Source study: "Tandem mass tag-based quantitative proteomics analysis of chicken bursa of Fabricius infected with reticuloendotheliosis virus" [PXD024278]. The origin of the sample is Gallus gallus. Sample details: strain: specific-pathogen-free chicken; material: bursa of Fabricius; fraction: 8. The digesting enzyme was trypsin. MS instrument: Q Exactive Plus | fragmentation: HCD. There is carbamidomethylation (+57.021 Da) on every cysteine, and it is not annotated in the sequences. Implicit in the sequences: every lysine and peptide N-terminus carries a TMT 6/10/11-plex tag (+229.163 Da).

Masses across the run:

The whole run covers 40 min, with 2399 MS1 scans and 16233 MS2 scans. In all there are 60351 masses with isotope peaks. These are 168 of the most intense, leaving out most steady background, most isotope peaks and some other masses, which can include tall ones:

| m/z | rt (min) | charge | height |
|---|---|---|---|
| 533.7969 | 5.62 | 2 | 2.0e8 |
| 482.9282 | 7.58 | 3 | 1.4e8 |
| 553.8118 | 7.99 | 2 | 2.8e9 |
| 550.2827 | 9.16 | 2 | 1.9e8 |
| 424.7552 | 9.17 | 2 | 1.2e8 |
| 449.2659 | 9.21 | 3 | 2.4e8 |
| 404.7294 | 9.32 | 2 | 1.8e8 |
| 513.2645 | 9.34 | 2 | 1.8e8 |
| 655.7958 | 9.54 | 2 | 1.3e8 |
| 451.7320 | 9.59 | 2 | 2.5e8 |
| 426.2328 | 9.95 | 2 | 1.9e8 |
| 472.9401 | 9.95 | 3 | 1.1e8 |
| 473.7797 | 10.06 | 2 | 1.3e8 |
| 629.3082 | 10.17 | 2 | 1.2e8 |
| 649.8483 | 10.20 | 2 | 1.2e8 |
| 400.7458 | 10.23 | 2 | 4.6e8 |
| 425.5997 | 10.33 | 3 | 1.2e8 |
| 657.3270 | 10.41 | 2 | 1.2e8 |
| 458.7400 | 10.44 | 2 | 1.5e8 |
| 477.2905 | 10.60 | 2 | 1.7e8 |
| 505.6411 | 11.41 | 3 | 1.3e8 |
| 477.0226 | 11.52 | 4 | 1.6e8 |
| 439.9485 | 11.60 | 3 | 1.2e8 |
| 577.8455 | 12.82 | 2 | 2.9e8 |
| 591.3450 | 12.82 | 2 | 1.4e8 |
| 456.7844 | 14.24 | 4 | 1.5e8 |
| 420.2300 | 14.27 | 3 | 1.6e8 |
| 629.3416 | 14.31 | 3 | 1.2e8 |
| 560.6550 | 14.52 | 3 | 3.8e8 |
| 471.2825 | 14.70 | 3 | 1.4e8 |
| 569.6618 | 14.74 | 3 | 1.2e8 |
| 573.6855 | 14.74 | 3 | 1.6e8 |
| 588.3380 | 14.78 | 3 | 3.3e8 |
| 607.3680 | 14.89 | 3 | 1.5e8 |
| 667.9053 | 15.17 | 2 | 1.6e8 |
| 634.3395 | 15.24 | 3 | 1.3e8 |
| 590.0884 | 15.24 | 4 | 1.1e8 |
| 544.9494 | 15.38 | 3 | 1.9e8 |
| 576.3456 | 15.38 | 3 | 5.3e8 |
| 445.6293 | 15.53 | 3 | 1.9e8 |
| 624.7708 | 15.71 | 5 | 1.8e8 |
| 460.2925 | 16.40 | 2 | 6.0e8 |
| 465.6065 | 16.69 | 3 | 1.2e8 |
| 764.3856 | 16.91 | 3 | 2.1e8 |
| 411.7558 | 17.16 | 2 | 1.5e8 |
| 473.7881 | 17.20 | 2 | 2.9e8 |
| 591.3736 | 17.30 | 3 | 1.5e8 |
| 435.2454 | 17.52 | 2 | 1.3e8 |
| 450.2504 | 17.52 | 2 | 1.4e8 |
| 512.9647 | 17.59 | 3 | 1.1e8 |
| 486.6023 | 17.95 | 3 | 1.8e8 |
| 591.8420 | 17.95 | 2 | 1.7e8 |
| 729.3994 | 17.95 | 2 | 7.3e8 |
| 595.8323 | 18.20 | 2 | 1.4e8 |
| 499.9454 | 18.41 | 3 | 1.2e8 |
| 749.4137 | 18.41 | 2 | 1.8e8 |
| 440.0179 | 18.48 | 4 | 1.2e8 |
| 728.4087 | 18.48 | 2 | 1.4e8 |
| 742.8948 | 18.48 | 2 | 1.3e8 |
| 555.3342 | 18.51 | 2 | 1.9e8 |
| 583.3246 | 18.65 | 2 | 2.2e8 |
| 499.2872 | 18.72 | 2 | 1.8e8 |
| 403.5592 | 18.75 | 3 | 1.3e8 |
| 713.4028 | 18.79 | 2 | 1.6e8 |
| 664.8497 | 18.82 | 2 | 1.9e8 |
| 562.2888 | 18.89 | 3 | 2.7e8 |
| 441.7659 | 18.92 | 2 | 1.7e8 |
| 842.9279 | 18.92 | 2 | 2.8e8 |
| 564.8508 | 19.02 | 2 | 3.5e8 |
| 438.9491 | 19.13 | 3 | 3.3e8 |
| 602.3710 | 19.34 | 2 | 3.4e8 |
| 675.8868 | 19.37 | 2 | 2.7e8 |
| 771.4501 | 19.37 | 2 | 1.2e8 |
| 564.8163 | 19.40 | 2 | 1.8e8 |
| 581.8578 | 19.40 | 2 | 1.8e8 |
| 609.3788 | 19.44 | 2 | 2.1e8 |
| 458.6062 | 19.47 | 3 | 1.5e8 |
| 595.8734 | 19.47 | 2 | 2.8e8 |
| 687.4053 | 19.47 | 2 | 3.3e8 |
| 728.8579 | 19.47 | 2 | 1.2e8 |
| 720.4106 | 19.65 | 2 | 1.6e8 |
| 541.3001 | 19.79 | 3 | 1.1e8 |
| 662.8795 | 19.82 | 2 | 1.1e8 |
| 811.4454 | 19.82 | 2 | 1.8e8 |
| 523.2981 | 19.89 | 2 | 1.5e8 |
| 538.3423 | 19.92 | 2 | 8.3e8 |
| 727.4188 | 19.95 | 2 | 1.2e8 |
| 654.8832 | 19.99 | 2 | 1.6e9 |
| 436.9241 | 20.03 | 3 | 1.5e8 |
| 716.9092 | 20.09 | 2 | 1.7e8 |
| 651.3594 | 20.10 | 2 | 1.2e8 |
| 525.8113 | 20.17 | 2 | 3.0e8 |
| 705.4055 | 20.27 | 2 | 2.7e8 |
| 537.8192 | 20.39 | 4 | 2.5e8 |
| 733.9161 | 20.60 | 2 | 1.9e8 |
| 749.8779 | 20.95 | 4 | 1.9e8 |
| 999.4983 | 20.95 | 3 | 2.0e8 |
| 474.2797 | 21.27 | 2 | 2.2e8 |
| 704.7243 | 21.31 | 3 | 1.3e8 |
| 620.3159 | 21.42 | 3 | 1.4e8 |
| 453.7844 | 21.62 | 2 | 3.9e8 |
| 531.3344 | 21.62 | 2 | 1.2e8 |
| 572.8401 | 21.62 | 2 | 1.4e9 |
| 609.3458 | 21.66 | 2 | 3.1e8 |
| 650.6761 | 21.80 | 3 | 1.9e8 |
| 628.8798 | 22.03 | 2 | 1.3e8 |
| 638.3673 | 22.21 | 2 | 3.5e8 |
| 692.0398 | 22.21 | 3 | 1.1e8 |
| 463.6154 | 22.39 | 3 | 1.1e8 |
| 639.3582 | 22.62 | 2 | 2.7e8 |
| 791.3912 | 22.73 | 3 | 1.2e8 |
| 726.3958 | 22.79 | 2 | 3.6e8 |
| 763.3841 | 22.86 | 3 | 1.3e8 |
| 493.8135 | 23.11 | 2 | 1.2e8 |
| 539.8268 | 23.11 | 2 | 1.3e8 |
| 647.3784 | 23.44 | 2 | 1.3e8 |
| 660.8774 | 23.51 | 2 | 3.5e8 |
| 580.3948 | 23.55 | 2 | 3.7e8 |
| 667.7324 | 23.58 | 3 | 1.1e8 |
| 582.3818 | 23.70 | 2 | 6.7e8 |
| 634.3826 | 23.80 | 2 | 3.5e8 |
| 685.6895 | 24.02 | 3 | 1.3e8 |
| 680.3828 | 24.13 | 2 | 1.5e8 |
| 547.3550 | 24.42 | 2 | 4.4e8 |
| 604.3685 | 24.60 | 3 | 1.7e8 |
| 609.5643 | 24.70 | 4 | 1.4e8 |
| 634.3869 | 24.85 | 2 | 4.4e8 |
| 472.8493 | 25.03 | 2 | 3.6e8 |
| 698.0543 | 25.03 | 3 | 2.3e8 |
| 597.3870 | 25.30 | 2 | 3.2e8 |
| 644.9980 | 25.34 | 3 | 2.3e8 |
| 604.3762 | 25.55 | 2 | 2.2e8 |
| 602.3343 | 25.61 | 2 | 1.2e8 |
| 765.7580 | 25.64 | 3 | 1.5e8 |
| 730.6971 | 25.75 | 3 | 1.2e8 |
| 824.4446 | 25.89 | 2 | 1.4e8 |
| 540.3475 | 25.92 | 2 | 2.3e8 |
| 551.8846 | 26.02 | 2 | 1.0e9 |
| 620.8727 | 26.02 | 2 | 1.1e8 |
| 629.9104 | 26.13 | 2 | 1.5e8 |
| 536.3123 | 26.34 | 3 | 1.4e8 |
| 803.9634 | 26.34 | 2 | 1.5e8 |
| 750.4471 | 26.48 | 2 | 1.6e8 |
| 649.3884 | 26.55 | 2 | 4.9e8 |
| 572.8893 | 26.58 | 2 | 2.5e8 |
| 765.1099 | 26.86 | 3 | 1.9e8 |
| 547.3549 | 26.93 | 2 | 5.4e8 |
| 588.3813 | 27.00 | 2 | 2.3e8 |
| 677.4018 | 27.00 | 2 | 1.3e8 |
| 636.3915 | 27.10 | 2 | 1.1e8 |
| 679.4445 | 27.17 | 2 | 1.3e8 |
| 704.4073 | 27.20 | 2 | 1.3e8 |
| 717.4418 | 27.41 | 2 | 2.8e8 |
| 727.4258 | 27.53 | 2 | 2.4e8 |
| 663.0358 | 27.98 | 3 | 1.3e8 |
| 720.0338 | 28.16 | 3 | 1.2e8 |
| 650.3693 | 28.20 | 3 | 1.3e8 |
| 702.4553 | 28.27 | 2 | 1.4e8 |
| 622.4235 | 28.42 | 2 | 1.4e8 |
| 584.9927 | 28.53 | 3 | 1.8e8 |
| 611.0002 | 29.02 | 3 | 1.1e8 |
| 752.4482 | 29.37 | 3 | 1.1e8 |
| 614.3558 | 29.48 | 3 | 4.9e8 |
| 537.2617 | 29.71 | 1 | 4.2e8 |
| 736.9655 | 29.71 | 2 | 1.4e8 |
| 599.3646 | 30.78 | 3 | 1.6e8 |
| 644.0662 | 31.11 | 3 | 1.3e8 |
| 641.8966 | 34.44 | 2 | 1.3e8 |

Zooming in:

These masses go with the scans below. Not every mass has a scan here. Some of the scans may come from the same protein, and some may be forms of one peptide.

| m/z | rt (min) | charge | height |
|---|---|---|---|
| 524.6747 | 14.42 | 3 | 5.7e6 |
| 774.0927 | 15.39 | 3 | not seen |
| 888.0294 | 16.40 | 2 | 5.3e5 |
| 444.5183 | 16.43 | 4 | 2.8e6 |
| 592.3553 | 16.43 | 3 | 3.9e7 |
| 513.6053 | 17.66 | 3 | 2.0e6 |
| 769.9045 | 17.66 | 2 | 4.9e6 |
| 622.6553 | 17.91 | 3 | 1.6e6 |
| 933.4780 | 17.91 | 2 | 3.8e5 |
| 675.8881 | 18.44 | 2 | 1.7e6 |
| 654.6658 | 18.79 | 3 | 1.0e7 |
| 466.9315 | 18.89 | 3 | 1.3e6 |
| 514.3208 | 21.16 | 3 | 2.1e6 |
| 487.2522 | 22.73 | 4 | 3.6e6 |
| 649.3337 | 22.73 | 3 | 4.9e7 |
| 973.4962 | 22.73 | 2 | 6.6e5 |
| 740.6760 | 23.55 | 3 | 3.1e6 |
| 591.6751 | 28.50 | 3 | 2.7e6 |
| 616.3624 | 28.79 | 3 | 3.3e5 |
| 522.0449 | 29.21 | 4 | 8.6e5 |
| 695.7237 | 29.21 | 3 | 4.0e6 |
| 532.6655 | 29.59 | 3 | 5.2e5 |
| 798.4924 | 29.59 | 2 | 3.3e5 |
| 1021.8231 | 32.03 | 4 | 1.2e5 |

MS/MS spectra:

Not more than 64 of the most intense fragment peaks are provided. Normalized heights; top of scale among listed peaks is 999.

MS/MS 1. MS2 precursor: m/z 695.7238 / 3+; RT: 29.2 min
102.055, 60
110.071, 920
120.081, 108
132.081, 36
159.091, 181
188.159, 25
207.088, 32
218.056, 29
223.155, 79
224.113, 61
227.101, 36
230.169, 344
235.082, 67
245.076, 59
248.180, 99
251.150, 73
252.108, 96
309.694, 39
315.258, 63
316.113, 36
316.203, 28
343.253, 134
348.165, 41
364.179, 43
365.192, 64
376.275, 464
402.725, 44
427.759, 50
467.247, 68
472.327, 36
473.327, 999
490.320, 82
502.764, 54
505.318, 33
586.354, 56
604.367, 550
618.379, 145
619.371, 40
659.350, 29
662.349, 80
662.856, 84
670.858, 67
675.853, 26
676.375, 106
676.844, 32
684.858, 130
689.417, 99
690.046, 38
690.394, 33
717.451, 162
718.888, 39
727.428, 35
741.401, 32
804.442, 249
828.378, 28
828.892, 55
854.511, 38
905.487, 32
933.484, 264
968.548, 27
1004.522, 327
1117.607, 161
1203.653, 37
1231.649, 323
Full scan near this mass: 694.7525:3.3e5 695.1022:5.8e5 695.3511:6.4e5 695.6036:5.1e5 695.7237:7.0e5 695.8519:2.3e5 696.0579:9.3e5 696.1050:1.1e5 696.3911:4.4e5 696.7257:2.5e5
Best match: IFQADEALNHIMPK
Posterior probability: 99%
Annotated peaks: [(102.055, "imm. E"), (110.071, "imm. H"), (120.081, "imm. F"), (223.155, "internal HI-CO"), (224.113, "internal NH-CO"), (230.169, "whole tag"), (245.076, "internal DE"), (251.150, "internal HI"), (252.108, "internal NH"), (315.258, "a1"), (316.113, "internal ADE"), (343.253, "b1"), (365.192, "internal LNH"), (376.275, "y1"), (427.759, "y5^2"), (473.327, "y2"), (490.320, "b2"), (586.354, "y3-H2O"), (604.367, "y3"), (618.379, "b3"), (675.853, "b10-H2O^2"), (684.858, "b10^2"), (689.417, "b4"), (690.046, "precursor-NH3^3"), (717.451, "y4"), (741.401, "b11^2"), (804.442, "b5"), (854.511, "y5"), (905.487, "a6"), (933.484, "b6"), (968.548, "y6"), (1004.522, "b7"), (1117.607, "b8"), (1203.653, "a9"), (1231.649, "b9")]

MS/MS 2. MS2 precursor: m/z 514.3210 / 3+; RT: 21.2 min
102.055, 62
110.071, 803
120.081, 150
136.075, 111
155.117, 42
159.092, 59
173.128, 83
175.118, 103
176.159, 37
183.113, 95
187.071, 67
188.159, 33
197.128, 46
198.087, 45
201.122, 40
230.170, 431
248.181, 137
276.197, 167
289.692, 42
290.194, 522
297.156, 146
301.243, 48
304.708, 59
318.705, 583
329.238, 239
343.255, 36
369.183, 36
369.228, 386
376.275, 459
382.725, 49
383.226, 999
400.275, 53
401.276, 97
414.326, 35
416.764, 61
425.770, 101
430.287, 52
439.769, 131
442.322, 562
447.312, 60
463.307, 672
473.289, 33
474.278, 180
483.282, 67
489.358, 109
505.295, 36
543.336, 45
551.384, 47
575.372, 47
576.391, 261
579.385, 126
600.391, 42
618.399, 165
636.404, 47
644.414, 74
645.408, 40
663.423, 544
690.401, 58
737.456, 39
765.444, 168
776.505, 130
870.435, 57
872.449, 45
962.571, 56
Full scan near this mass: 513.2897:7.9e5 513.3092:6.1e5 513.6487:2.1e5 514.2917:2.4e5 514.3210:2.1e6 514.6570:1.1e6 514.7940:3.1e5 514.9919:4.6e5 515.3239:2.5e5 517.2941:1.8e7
Best match: VLHGEISLSK
Posterior probability: 99%
Annotated peaks: [(102.055, "imm. E"), (110.071, "imm. H"), (173.128, "internal IS-CO"), (183.113, "internal IS-H2O"), (187.071, "internal GE"), (201.122, "internal IS"), (230.170, "whole tag"), (290.194, "b3^2"), (301.243, "a1"), (318.705, "b4^2"), (329.238, "b1"), (376.275, "y1"), (383.226, "b5^2"), (414.326, "a2"), (439.769, "b6^2"), (442.322, "b2"), (463.307, "y2"), (474.278, "b7-H2O^2"), (483.282, "b7^2"), (551.384, "a3"), (576.391, "y3"), (579.385, "b3"), (636.404, "b4"), (645.408, "y4-H2O"), (663.423, "y4"), (765.444, "b5"), (776.505, "y5"), (962.571, "y7")]

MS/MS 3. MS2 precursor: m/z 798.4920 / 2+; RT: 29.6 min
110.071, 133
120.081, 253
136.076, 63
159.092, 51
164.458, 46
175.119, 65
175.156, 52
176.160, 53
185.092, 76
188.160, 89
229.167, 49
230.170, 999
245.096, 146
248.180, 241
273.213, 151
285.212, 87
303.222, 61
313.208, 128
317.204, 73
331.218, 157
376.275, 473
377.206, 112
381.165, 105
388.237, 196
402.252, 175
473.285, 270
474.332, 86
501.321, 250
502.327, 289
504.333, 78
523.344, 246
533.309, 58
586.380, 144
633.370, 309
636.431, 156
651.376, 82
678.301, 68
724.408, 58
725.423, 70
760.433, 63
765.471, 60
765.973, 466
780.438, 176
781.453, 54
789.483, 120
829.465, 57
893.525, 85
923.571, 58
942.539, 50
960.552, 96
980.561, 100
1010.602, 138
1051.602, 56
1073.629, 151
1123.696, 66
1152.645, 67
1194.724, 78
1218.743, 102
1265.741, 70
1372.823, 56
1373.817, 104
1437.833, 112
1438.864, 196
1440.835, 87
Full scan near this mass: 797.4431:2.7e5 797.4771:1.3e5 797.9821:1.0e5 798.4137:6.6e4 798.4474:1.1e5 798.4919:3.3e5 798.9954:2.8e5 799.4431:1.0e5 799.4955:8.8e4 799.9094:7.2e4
Best match: TAAISSSLLFK
Posterior probability: 99%
Annotated peaks: [(120.081, "imm. F"), (230.170, "whole tag"), (303.222, "a1"), (331.218, "b1"), (376.275, "y1"), (402.252, "b2"), (473.285, "b3"), (523.344, "y2"), (586.380, "b4"), (636.431, "y3"), (760.433, "b6"), (789.483, "precursor-H2O^2"), (829.465, "b7-H2O"), (923.571, "y6"), (942.539, "b8-H2O"), (960.552, "b8"), (1010.602, "y7"), (1073.629, "b9"), (1123.696, "y8"), (1194.724, "y9")]

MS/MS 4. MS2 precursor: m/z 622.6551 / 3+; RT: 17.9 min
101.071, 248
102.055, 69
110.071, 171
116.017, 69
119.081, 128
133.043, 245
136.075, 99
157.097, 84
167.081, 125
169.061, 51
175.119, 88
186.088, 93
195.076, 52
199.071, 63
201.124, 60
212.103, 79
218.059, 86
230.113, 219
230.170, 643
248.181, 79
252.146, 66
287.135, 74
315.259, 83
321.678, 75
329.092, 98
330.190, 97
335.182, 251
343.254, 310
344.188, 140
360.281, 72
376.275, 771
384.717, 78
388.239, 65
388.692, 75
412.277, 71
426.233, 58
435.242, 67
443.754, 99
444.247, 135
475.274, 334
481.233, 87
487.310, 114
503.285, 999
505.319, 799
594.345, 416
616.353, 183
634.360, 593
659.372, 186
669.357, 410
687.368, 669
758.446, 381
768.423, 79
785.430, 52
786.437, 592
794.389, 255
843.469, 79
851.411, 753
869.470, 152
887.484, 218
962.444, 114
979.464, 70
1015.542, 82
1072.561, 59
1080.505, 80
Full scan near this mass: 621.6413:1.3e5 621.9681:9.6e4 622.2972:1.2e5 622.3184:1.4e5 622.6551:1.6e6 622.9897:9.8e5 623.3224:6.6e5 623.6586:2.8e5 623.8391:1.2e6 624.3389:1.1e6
Best match: LCPSVTQGCEEK
Posterior probability: 99%
Annotated peaks: [(101.071, "imm. Q"), (102.055, "imm. E"), (133.043, "imm. C(cam)"), (186.088, "internal QG"), (201.124, "internal VT"), (212.103, "internal TQ-H2O"), (218.059, "internal GC"), (230.113, "internal TQ"), (230.170, "whole tag"), (287.135, "internal TQG"), (315.259, "a1"), (343.254, "b1"), (376.275, "y1"), (388.692, "y4-H2O^2"), (481.233, "y6-H2O^2"), (487.310, "y2-H2O"), (503.285, "b2"), (505.319, "y2"), (616.353, "y3-H2O"), (634.360, "y3"), (659.372, "a4"), (669.357, "b4-H2O"), (687.368, "b4"), (758.446, "a5"), (768.423, "b5-H2O"), (786.437, "b5"), (794.389, "y4"), (851.411, "y5"), (869.470, "b6-H2O"), (887.484, "b6"), (962.444, "y6-NH3"), (979.464, "y6"), (1015.542, "b7"), (1072.561, "b8")]

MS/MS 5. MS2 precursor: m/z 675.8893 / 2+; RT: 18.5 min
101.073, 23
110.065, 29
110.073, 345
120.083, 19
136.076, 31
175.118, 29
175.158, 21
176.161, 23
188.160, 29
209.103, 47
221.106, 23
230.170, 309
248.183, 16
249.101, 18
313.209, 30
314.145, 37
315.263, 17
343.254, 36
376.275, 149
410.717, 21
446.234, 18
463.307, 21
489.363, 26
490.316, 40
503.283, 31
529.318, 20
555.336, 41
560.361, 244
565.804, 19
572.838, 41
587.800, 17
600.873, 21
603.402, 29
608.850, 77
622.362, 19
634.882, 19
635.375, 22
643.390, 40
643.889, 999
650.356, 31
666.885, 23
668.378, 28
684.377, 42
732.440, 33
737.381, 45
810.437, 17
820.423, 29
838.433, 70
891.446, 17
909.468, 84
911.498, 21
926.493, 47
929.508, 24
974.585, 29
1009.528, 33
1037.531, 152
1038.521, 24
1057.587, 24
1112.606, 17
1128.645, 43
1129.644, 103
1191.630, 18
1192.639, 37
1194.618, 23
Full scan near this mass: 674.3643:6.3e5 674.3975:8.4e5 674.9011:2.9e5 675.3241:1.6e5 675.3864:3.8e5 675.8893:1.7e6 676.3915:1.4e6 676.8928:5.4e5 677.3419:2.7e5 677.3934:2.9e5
Best match: M[+15.9949]LEELNK
Posterior probability: 80%
Competing matches: M[+15.9949]IEELNK (confidence 10%)
The I/L forms fit the peaks equally well.
Annotated peaks, assuming the first: [(230.170, "whole tag"), (376.275, "y1"), (490.316, "y2"), (555.336, "b3-CH4SO"), (603.402, "y3"), (643.889, "precursor-CH4SO^2"), (666.885, "precursor-H2O^2"), (684.377, "b4-CH4SO"), (732.440, "y4"), (911.498, "b6-CH4SO"), (974.585, "y6")]

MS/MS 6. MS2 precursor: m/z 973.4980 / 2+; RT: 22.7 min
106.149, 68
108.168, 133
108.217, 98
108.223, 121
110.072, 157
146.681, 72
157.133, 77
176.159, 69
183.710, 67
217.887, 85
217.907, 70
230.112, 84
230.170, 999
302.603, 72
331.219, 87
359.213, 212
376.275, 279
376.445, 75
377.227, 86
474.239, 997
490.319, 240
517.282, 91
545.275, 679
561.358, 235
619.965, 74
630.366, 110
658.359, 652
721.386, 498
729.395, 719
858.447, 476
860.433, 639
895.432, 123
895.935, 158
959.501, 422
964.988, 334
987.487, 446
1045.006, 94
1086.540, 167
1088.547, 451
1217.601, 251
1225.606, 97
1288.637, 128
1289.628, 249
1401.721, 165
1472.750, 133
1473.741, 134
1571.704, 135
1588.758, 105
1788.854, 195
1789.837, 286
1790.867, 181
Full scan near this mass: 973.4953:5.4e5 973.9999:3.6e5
Best match: EDALAMVEHCANK
Posterior probability: 99%
Annotated peaks: [(110.072, "imm. H"), (230.170, "whole tag"), (331.219, "a1"), (359.213, "b1"), (376.275, "y1"), (474.239, "b2"), (490.319, "y2"), (517.282, "a3"), (545.275, "b3"), (561.358, "y3"), (630.366, "a4"), (658.359, "b4"), (721.386, "y4"), (729.395, "b5"), (858.447, "y5"), (860.433, "b6"), (959.501, "b7"), (964.988, "precursor-NH3^2"), (987.487, "y6"), (1086.540, "y7"), (1088.547, "b8"), (1217.601, "y8"), (1225.606, "b9"), (1288.637, "y9"), (1401.721, "y10"), (1472.750, "y11"), (1473.741, "y11 13C")]

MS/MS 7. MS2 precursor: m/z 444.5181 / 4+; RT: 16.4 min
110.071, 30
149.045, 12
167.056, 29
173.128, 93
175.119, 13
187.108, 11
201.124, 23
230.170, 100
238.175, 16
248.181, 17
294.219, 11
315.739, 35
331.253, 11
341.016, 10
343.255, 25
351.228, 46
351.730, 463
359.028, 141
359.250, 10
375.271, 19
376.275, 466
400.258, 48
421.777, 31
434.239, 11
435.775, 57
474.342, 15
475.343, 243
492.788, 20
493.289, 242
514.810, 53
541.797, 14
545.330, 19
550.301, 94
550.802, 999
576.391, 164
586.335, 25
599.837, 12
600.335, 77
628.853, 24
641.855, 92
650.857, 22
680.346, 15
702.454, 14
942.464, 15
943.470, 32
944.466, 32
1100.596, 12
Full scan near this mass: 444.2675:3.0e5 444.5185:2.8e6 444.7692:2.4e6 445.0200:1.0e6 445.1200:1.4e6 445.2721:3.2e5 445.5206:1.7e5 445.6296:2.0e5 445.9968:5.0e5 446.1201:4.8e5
Best match: KDPADDVTVK
Posterior probability: 99%
Annotated peaks: [(173.128, "internal VT-CO"), (201.124, "internal VT"), (230.170, "whole tag"), (238.175, "y2^2"), (294.219, "b1^2"), (351.730, "b2^2"), (359.250, "y1-NH3"), (376.275, "y1"), (400.258, "b3^2"), (435.775, "b4^2"), (475.343, "y2"), (493.289, "b5^2"), (541.797, "b6-H2O^2"), (550.802, "b6^2"), (576.391, "y3"), (600.335, "b7^2"), (641.855, "b8-H2O^2"), (650.857, "b8^2"), (702.454, "b2"), (1100.596, "b6")]

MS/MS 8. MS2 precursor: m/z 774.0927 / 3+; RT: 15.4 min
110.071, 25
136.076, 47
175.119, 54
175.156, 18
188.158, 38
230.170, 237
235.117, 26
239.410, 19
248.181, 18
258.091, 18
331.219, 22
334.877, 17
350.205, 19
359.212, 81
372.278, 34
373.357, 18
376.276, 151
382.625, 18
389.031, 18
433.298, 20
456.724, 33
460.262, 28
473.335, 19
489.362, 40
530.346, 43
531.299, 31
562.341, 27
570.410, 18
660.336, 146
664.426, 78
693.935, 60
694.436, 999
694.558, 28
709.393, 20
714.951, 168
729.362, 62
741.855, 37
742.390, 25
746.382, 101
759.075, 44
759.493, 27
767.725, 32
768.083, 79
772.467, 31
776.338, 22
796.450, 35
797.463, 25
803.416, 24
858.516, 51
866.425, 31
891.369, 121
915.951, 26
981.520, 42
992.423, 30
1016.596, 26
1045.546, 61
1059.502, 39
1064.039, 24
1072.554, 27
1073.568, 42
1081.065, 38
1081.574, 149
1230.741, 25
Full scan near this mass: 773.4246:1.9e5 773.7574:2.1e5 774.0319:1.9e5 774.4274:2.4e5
Best match: ECQEDTPNKGNVIK isolated at M+1
Posterior probability: 99%
Annotated peaks: [(230.170, "whole tag"), (331.219, "a1"), (359.212, "b1"), (376.276, "y1"), (489.362, "y2"), (664.426, "y8^2"), (714.951, "y9^2"), (759.493, "y5"), (768.083, "precursor-NH3^3"), (772.467, "y10^2"), (776.338, "b4"), (866.425, "b11^2"), (891.369, "b5"), (915.951, "b12^2"), (992.423, "b6")]

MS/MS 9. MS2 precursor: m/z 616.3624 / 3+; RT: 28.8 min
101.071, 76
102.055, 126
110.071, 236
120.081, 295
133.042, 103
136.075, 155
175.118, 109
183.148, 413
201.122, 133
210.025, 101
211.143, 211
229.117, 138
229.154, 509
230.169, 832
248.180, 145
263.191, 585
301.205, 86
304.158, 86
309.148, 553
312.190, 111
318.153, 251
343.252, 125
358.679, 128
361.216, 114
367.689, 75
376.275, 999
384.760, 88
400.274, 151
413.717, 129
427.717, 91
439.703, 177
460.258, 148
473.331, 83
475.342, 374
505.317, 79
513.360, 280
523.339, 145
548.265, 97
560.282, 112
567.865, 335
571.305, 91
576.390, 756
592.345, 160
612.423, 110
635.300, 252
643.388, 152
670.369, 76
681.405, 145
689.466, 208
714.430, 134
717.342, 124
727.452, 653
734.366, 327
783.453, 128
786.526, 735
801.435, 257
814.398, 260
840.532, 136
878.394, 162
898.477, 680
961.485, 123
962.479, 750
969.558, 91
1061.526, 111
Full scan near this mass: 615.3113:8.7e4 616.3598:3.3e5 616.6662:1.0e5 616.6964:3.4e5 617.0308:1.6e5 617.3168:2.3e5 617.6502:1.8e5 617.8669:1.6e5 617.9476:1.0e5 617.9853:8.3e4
Best match: GM[+15.9949]NSVLDVPLTVK
Posterior probability: 99%
Annotated peaks: [(230.169, "whole tag"), (312.190, "internal PLT"), (376.275, "y1"), (384.760, "y5-H2O^2"), (475.342, "y2"), (548.265, "b3"), (571.305, "b4-CH4SO"), (576.390, "y3"), (635.300, "b4"), (670.369, "b5-CH4SO"), (717.342, "b5-NH3"), (734.366, "b5"), (783.453, "b6-CH4SO"), (786.526, "y5"), (898.477, "b7-CH4SO"), (962.479, "b7")]

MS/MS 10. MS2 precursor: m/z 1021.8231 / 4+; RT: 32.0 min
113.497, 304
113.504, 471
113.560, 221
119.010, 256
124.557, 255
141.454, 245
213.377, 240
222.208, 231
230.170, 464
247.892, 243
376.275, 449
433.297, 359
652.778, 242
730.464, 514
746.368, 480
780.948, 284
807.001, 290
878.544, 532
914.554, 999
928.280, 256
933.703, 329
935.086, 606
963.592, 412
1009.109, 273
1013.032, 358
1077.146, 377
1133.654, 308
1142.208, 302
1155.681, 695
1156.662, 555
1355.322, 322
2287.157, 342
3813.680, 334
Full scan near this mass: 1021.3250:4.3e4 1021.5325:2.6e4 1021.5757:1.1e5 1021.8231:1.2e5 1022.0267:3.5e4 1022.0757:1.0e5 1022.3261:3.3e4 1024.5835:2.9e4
Best match: VGLTSVGPPLRPPAAILGPEGTPVGTVTSGCPSPSLGK isolated at M+2
Posterior probability: 60%
Competing matches: other (confidence 40%)
Annotated peaks: [(230.170, "whole tag"), (376.275, "y1"), (433.297, "y2"), (730.464, "y5"), (878.544, "b16^2"), (914.554, "y7"), (935.086, "b17^2"), (963.592, "b18^2"), (1155.681, "b22^2")]

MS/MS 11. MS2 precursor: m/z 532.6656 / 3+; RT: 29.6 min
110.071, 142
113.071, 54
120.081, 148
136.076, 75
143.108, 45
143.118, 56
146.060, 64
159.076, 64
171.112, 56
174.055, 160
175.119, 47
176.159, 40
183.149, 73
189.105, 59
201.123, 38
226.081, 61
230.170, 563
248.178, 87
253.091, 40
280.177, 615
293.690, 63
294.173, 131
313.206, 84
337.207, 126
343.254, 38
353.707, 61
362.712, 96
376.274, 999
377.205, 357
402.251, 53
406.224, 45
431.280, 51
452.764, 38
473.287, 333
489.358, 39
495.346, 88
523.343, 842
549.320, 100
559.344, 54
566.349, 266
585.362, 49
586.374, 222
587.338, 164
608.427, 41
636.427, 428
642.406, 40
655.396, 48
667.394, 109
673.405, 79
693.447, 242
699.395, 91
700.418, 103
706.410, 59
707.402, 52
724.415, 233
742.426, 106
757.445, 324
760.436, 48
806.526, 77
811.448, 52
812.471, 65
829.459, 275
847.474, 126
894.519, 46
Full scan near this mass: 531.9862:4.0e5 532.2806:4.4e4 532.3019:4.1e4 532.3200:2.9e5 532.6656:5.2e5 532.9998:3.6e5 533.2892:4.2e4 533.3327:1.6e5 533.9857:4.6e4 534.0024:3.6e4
Same neutral mass as scan 3, in a different charge state and at about the same time. Shared peaks include scan 3's b2, b3, b4, b6, y1, y2 and y3.
Best match: TAAISSSLLFK
Posterior probability: 99%
Annotated peaks: [(120.081, "imm. F"), (230.170, "whole tag"), (376.274, "y1"), (402.251, "b2"), (473.287, "b3"), (523.343, "y2"), (586.374, "b4"), (636.427, "y3"), (655.396, "b5-H2O"), (673.405, "b5"), (742.426, "b6-H2O"), (760.436, "b6"), (829.459, "b7-H2O"), (847.474, "b7")]

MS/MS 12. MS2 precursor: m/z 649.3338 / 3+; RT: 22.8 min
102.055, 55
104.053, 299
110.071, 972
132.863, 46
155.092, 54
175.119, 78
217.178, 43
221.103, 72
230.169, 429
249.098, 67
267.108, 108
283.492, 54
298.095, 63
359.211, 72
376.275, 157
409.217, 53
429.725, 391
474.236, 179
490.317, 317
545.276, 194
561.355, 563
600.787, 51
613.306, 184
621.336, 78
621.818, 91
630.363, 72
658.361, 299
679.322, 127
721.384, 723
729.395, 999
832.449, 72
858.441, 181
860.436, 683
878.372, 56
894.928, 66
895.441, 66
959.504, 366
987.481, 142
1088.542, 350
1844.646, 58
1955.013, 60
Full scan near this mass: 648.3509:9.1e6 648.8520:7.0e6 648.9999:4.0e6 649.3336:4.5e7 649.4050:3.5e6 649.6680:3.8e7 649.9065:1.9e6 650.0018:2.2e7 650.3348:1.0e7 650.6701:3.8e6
Same neutral mass as scan 6, at another charge and at about the same time. Recurring here: scan 6's b7, b8, y1, y2, y3, y4, y5 and y6.
Best match: EDALAMVEHCANK
Posterior probability: 99%
Annotated peaks: [(102.055, "imm. E"), (104.053, "imm. M"), (110.071, "imm. H"), (230.169, "whole tag"), (249.098, "internal EH-H2O"), (267.108, "internal EH"), (298.095, "internal HC"), (359.211, "b1"), (376.275, "y1"), (429.725, "y5^2"), (474.236, "b2"), (490.317, "y2"), (545.276, "b3"), (561.355, "y3"), (600.787, "y8-NH3^2"), (613.306, "b9^2"), (630.363, "a4"), (658.361, "b4"), (721.384, "y4"), (729.395, "b5"), (858.441, "y5"), (860.436, "b6"), (959.504, "b7"), (987.481, "y6"), (1088.542, "b8")]

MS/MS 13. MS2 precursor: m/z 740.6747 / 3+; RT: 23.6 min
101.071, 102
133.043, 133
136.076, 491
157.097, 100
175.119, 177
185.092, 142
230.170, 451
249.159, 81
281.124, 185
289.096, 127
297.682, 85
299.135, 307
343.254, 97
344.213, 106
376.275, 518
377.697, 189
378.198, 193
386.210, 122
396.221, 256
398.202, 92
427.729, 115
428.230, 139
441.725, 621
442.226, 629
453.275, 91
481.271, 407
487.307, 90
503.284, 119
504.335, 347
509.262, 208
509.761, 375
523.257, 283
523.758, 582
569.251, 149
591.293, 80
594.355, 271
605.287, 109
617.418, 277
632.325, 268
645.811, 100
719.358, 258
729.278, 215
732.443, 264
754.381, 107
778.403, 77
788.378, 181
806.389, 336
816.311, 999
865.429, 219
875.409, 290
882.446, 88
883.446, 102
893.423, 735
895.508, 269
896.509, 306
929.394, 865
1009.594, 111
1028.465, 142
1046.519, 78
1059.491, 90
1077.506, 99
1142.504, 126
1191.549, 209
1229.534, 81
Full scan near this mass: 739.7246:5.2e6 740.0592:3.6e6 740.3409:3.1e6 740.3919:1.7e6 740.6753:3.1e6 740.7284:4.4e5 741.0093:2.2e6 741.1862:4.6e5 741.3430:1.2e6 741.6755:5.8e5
Best match: LCESSSPSNVISCCFSR isolated at M+1
Posterior probability: 99%
Annotated peaks: [(133.043, "imm. C(cam)"), (175.119, "y1"), (230.170, "whole tag"), (281.124, "internal PSN-H2O"), (299.135, "internal PSN"), (343.254, "b1"), (398.202, "internal PSNV"), (503.284, "b2"), (569.251, "y4"), (632.325, "b3"), (719.358, "b4"), (729.278, "y5"), (788.378, "b5-H2O"), (806.389, "b5"), (816.311, "y6"), (865.429, "a6"), (875.409, "b6-H2O"), (893.423, "b6"), (929.394, "y7"), (1028.465, "y8"), (1059.491, "b8-H2O"), (1077.506, "b8"), (1142.504, "y9"), (1191.549, "b9"), (1229.534, "y10")]

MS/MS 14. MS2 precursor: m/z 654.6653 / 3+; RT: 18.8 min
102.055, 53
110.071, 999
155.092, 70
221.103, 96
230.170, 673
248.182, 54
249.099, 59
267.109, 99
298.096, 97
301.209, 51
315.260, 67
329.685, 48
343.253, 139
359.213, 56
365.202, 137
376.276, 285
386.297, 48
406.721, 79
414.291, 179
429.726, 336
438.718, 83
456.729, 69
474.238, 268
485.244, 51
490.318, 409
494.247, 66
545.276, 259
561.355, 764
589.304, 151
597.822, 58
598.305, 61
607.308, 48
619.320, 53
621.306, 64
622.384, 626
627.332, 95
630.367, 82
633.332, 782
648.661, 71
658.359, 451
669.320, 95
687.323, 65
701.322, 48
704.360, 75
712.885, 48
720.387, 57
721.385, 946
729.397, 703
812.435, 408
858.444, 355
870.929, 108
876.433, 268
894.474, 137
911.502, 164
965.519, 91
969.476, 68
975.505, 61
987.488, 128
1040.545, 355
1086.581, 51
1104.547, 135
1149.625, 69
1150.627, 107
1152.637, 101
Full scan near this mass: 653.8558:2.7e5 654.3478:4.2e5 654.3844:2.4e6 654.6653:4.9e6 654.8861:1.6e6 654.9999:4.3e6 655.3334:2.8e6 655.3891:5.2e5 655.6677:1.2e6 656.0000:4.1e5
Compared with scan 6, this peptide measures about 15.99 Da heavier. Shared peaks include that scan's b4, b5, y1, y2, y3, y4, y5 and y6. Shifted by that mass: that scan's b6 to 876.433, b7 to 975.505, b8 to 1104.547.
Best match: EDALAM[+15.9949]VEHCANK
Posterior probability: 99%
Annotated peaks: [(102.055, "imm. E"), (110.071, "imm. H"), (230.170, "whole tag"), (249.099, "internal EH-H2O"), (267.109, "internal EH"), (298.096, "internal HC"), (359.213, "b1"), (376.276, "y1"), (429.726, "y5^2"), (474.238, "b2"), (485.244, "y6-H2O^2"), (490.318, "y2"), (494.247, "y6^2"), (545.276, "b3"), (561.355, "y3"), (621.306, "b9^2"), (630.367, "a4"), (633.332, "precursor-CH4SO^3"), (648.661, "precursor-H2O^3"), (658.359, "b4"), (701.322, "b10^2"), (704.360, "y4-NH3"), (721.385, "y4"), (729.397, "b5"), (812.435, "b6-CH4SO"), (858.444, "y5"), (876.433, "b6"), (911.502, "b7-CH4SO"), (969.476, "y6-H2O"), (975.505, "b7"), (987.488, "y6"), (1040.545, "b8-CH4SO"), (1104.547, "b8")]

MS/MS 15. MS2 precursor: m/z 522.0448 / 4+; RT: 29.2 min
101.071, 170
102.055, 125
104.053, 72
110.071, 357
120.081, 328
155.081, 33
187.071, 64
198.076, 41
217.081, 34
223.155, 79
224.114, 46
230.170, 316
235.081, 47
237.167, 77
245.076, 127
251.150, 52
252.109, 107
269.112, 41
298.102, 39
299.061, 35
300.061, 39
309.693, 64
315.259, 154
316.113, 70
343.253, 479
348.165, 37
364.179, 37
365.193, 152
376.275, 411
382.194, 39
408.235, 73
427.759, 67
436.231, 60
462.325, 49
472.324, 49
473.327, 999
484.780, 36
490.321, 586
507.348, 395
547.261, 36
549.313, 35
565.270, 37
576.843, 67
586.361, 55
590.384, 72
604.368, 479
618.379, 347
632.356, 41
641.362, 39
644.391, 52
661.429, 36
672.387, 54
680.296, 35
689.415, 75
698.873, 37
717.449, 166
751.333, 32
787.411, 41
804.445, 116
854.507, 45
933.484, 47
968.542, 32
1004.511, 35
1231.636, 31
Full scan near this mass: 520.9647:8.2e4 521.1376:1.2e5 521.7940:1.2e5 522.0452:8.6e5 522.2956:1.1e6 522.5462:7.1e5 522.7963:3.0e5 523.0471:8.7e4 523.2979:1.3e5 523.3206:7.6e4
Same neutral mass as scan 1, at another charge and at about the same time. The peaks in common include that scan's b5, b6, y1, y2, y3, y4, y5 and y5^2.
Best match: IFQADEALNHIMPK
Posterior probability: 99%
Annotated peaks: [(101.071, "imm. Q"), (102.055, "imm. E"), (104.053, "imm. M"), (110.071, "imm. H"), (120.081, "imm. F"), (187.071, "internal AD"), (217.081, "internal DE-CO"), (223.155, "internal HI-CO"), (224.114, "internal NH-CO"), (230.170, "whole tag"), (237.167, "y2^2"), (245.076, "internal DE"), (251.150, "internal HI"), (252.109, "internal NH"), (298.102, "internal ADE-H2O"), (315.259, "a1"), (316.113, "internal ADE"), (343.253, "b1"), (365.193, "internal LNH"), (376.275, "y1"), (427.759, "y5^2"), (436.231, "internal ALNH"), (462.325, "a2"), (473.327, "y2"), (484.780, "y6^2"), (490.321, "b2"), (576.843, "y8^2"), (586.361, "y3-H2O"), (590.384, "a3"), (604.368, "y3"), (618.379, "b3"), (632.356, "y9-H2O^2"), (641.362, "y9^2"), (672.387, "b4-NH3"), (689.415, "b4"), (698.873, "y10^2"), (717.449, "y4"), (787.411, "b5-NH3"), (804.445, "b5"), (854.507, "y5"), (933.484, "b6")]

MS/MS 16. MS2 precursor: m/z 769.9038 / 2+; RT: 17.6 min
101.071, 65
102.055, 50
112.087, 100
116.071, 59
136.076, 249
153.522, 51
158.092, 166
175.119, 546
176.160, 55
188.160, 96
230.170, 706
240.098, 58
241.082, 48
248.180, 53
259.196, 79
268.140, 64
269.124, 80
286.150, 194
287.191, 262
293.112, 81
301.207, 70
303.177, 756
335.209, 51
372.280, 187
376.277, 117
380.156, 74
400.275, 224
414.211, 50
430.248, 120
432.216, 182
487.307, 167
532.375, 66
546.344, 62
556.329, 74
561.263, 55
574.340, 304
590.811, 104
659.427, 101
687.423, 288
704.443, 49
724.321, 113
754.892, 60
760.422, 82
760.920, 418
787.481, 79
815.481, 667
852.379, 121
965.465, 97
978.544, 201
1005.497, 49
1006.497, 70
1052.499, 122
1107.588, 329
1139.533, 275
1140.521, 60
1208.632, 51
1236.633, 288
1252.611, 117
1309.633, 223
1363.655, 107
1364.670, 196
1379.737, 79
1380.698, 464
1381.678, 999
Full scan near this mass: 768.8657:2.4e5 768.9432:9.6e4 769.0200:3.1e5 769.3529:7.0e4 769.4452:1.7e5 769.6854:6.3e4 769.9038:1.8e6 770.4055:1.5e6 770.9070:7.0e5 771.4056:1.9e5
Best match: GLSSLQYEEQR
Posterior probability: 99%
Annotated peaks: [(101.071, "imm. Q"), (102.055, "imm. E"), (112.087, "imm. R-NH3"), (136.076, "imm. Y"), (158.092, "y1-NH3"), (175.119, "y1"), (230.170, "whole tag"), (259.196, "a1"), (286.150, "y2-NH3"), (287.191, "b1"), (293.112, "internal YE"), (303.177, "y2"), (372.280, "a2"), (400.275, "b2"), (414.211, "y3-H2O"), (432.216, "y3"), (487.307, "b3"), (546.344, "a4"), (556.329, "b4-H2O"), (561.263, "y4"), (574.340, "b4"), (659.427, "a5"), (687.423, "b5"), (724.321, "y5"), (815.481, "b6"), (852.379, "y6"), (965.465, "y7"), (978.544, "b7"), (1052.499, "y8"), (1107.588, "b8"), (1139.533, "y9"), (1208.632, "a9"), (1236.633, "b9"), (1252.611, "y10")]

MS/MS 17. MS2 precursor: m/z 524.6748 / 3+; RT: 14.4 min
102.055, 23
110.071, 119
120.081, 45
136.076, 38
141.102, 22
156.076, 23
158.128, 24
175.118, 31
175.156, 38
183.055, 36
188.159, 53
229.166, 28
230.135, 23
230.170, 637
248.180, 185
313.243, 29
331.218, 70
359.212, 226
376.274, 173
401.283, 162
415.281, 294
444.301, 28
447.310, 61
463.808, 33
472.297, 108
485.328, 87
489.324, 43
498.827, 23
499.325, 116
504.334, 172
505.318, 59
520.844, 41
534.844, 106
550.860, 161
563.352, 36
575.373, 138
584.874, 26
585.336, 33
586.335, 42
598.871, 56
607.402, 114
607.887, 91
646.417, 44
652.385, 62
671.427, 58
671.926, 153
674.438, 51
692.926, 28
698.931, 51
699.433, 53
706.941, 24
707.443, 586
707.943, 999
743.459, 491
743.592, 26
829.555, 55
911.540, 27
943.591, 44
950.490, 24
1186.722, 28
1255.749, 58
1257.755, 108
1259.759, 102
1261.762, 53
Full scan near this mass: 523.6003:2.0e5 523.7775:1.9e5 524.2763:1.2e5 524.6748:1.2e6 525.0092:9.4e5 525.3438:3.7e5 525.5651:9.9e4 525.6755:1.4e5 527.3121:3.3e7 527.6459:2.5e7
Best match: EIKPAAGAK
Posterior probability: 99%
Annotated peaks: [(102.055, "imm. E"), (230.170, "whole tag"), (331.218, "a1"), (359.212, "b1"), (376.274, "y1"), (415.281, "b3^2"), (444.301, "a2"), (447.310, "y2"), (463.808, "b4^2"), (472.297, "b2"), (499.325, "b5^2"), (504.334, "y3"), (534.844, "b6^2"), (550.860, "y7^2"), (563.352, "b7^2"), (575.373, "y4"), (598.871, "b8^2"), (607.402, "y8^2"), (646.417, "y5"), (743.459, "y6"), (829.555, "b3")]

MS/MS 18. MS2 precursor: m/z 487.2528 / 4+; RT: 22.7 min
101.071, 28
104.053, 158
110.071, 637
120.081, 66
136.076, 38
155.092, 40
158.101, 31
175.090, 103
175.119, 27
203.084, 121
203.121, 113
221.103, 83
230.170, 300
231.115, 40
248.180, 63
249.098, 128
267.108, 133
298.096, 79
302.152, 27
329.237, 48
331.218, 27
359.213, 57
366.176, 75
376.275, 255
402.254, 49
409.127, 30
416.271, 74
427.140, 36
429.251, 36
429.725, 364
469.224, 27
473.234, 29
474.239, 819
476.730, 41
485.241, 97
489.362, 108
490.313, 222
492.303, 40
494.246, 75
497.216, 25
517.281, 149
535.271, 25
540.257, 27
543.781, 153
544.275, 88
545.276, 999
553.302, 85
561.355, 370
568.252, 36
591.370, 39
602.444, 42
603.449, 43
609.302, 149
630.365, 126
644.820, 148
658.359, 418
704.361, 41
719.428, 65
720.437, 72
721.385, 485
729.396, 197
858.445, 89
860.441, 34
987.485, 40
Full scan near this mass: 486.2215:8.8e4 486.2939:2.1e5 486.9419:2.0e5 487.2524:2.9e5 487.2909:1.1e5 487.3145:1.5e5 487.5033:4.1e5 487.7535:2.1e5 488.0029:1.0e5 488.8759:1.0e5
Same neutral mass as scan 6, in a different charge state and at about the same time. Shared peaks include that scan's b5, b6, y1, y2, y3, y4, y5 and y6.
Best match: EDALAMVEHCANK
Posterior probability: 99%
Annotated peaks: [(104.053, "imm. M"), (110.071, "imm. H"), (175.090, "internal AM-CO"), (203.084, "internal AM"), (203.121, "internal MV-CO"), (230.170, "whole tag"), (231.115, "internal MV"), (249.098, "internal EH-H2O"), (267.108, "internal EH"), (298.096, "internal HC"), (302.152, "internal AMV"), (331.218, "a1"), (359.213, "b1"), (366.176, "internal VEH"), (376.275, "y1"), (409.127, "internal EHC-H2O"), (427.140, "internal EHC"), (429.725, "y5^2"), (474.239, "b2"), (485.241, "y6-H2O^2"), (490.313, "y2"), (494.246, "y6^2"), (497.216, "internal MVEH"), (517.281, "a3"), (535.271, "y7-NH3^2"), (543.781, "y7^2"), (545.276, "b3"), (561.355, "y3"), (609.302, "y8^2"), (630.365, "a4"), (644.820, "y9^2"), (658.359, "b4"), (704.361, "y4-NH3"), (721.385, "y4"), (729.396, "b5"), (858.445, "y5"), (860.441, "b6"), (987.485, "y6")]

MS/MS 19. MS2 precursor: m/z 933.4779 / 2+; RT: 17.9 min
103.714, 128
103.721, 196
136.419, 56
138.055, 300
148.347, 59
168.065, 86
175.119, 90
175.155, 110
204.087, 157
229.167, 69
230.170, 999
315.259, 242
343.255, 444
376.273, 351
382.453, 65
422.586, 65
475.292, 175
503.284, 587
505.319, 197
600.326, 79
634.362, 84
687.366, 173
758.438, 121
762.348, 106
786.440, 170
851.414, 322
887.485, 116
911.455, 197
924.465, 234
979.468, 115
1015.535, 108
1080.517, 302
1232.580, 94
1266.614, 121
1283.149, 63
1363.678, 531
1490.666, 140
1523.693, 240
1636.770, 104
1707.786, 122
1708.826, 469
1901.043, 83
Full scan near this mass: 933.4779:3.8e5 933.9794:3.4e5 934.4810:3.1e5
Same neutral mass as scan 4, in a different charge state and at about the same time. The peaks in common include scan 4's b5, b6, b7, y1, y2, y3, y5 and y6.
Best match: LCPSVTQGCEEK
Posterior probability: 99%
Annotated peaks: [(230.170, "whole tag"), (315.259, "a1"), (343.255, "b1"), (376.273, "y1"), (475.292, "a2"), (503.284, "b2"), (505.319, "y2"), (600.326, "b3"), (634.362, "y3"), (687.366, "b4"), (758.438, "a5"), (762.348, "y11^2"), (786.440, "b5"), (851.414, "y5"), (887.485, "b6"), (924.465, "precursor-H2O^2"), (979.468, "y6"), (1015.535, "b7"), (1080.517, "y7"), (1232.580, "b9"), (1266.614, "y9"), (1363.678, "y10"), (1490.666, "b11"), (1523.693, "y11")]

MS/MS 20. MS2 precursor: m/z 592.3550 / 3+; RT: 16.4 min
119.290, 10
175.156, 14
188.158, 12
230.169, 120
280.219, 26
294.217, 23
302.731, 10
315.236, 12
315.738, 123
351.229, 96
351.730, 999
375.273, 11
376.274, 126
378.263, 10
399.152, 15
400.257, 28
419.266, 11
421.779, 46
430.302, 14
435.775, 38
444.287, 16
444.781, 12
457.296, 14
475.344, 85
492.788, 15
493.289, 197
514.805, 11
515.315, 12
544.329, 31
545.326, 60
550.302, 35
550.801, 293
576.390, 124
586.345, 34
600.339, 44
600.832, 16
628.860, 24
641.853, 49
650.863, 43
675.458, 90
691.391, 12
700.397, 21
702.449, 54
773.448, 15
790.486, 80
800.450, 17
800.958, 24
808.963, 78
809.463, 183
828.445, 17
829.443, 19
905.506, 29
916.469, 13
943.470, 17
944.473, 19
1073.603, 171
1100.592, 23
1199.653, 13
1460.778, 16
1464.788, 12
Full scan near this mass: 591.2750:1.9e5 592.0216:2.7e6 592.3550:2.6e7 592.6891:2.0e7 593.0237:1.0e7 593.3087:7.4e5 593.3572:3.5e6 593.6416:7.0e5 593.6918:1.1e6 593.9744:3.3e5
Same neutral mass as scan 7, in a different charge state and at about the same time. The peaks in common include scan 7's b5^2, b6, b6^2, b7^2, b8^2, y1, y2 and y3.
Best match: KDPADDVTVK
Posterior probability: 99%
Annotated peaks: [(230.169, "whole tag"), (294.217, "b1^2"), (351.730, "b2^2"), (376.274, "y1"), (399.152, "internal DPAD"), (400.257, "b3^2"), (435.775, "b4^2"), (475.344, "y2"), (493.289, "b5^2"), (550.801, "b6^2"), (576.390, "y3"), (586.345, "precursor-H2O^3"), (600.339, "b7^2"), (641.853, "b8-H2O^2"), (650.863, "b8^2"), (675.458, "y4"), (691.391, "b9-H2O^2"), (700.397, "b9^2"), (702.449, "b2"), (790.486, "y5"), (905.506, "y6"), (1073.603, "y8"), (1100.592, "b6"), (1199.653, "b7")]

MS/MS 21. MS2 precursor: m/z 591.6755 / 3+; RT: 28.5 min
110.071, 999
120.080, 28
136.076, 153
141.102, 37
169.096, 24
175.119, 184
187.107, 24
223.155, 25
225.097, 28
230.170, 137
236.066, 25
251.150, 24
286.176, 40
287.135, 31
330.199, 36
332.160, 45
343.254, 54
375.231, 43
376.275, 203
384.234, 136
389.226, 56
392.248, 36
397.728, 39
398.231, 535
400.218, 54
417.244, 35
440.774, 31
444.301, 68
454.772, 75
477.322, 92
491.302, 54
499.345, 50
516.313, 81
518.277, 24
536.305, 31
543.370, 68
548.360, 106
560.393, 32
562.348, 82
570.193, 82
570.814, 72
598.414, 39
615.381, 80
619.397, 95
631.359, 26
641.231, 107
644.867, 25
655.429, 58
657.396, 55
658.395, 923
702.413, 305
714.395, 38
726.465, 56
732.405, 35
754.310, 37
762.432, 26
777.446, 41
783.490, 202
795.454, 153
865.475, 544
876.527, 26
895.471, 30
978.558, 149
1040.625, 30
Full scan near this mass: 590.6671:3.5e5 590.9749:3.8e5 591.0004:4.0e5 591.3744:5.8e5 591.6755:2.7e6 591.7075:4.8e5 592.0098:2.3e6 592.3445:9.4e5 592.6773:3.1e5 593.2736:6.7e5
Best match: LTVDHLYSVVLER
Posterior probability: 99%
Annotated peaks: [(110.071, "imm. H"), (136.076, "imm. Y"), (169.096, "internal SV-H2O"), (175.119, "y1"), (187.107, "internal SV"), (223.155, "internal HL-CO"), (230.170, "whole tag"), (251.150, "internal HL"), (286.176, "internal SVV"), (287.135, "y2-NH3"), (343.254, "b1"), (389.226, "b5-H2O^2"), (398.231, "b5^2"), (400.218, "y3-NH3"), (417.244, "y3"), (444.301, "b2"), (454.772, "b6^2"), (516.313, "y4"), (536.305, "b7^2"), (543.370, "b3"), (570.814, "b8-H2O^2"), (615.381, "y5"), (658.395, "b4"), (702.413, "y6"), (777.446, "b5-H2O"), (795.454, "b5"), (865.475, "y7"), (978.558, "y8")]

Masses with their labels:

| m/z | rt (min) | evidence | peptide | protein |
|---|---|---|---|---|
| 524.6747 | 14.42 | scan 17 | EIKPAAGAK | DIDO1 |
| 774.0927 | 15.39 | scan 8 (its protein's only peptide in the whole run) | ECQEDTPNKGNVIK isolated at M+1 | Exocyst complex component Sec3 PIP2-binding N-terminal domain-containing protein (A0A8V0YGK5) (rests on one peptide) |
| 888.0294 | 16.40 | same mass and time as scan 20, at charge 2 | KDPADDVTVK | MATR3 |
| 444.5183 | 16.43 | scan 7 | KDPADDVTVK | MATR3 |
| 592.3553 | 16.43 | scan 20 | KDPADDVTVK | MATR3 |
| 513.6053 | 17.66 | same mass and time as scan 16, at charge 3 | GLSSLQYEEQR | DIDO1 |
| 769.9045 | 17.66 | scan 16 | GLSSLQYEEQR | DIDO1 |
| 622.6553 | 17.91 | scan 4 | LCPSVTQGCEEK | DUS3L |
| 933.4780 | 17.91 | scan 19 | LCPSVTQGCEEK | DUS3L |
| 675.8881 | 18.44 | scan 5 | M[+15.9949]LEELNK (I or L uncertain) | DIDO1 |
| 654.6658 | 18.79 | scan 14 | EDALAM[+15.9949]VEHCANK | MATR3 |
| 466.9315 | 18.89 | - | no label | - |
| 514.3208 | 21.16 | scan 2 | VLHGEISLSK | DIDO1 |
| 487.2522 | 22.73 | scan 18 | EDALAMVEHCANK | MATR3 |
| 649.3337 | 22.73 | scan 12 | EDALAMVEHCANK | MATR3 |
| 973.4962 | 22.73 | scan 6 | EDALAMVEHCANK | MATR3 |
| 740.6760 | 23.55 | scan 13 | LCESSSPSNVISCCFSR isolated at M+1 | Ubiquitin carboxyl-terminal hydrolase (Q5ZKD8) |
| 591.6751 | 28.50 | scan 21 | LTVDHLYSVVLER | Ubiquitin carboxyl-terminal hydrolase (Q5ZKD8) |
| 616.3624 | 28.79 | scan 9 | GM[+15.9949]NSVLDVPLTVK | DUS3L |
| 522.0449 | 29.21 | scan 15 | IFQADEALNHIMPK | Ubiquitin carboxyl-terminal hydrolase (Q5ZKD8) |
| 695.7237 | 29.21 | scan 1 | IFQADEALNHIMPK | Ubiquitin carboxyl-terminal hydrolase (Q5ZKD8) |
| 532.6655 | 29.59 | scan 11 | TAAISSSLLFK | DIDO1 |
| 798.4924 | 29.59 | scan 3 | TAAISSSLLFK | DIDO1 |
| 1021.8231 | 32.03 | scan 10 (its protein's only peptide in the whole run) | VGLTSVGPPLRPPAAILGPEGTPVGTVTSGCPSPSLGK isolated at M+2 (uncertain) | AMT, if the peptide is right (rests on one peptide) |

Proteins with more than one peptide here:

- Scans 1, 13, 15 and 21: 3 peptides of Ubiquitin carboxyl-terminal hydrolase (RCJMB04_11i7, Q5ZKD8). These scans cover residues 166-182, 571-584 and 639-651 of its 964 residues.
- Scans 2, 3, 5, 11, 16 and 17: 5 peptides of Death-inducer obliterator 1 (DIDO1, A0A8V0ZVZ7). These scans cover residues 419-427, 705-715, 927-936, 1674-1680 and 1942-1952 of its 2493 residues.
- Scans 4, 9 and 19: 2 peptides of tRNA-dihydrouridine(47) synthase [NAD(P)(+)] (DUS3L, A0A8V1A9N7). These scans cover residues 119-130 and 442-454 of its 669 residues.
- Scans 6, 7, 12, 14, 18 and 20: 2 peptides of Matrin-3 (MATR3, A0A8V0XTL6). These scans cover residues 534-546 and 688-697 of its 902 residues.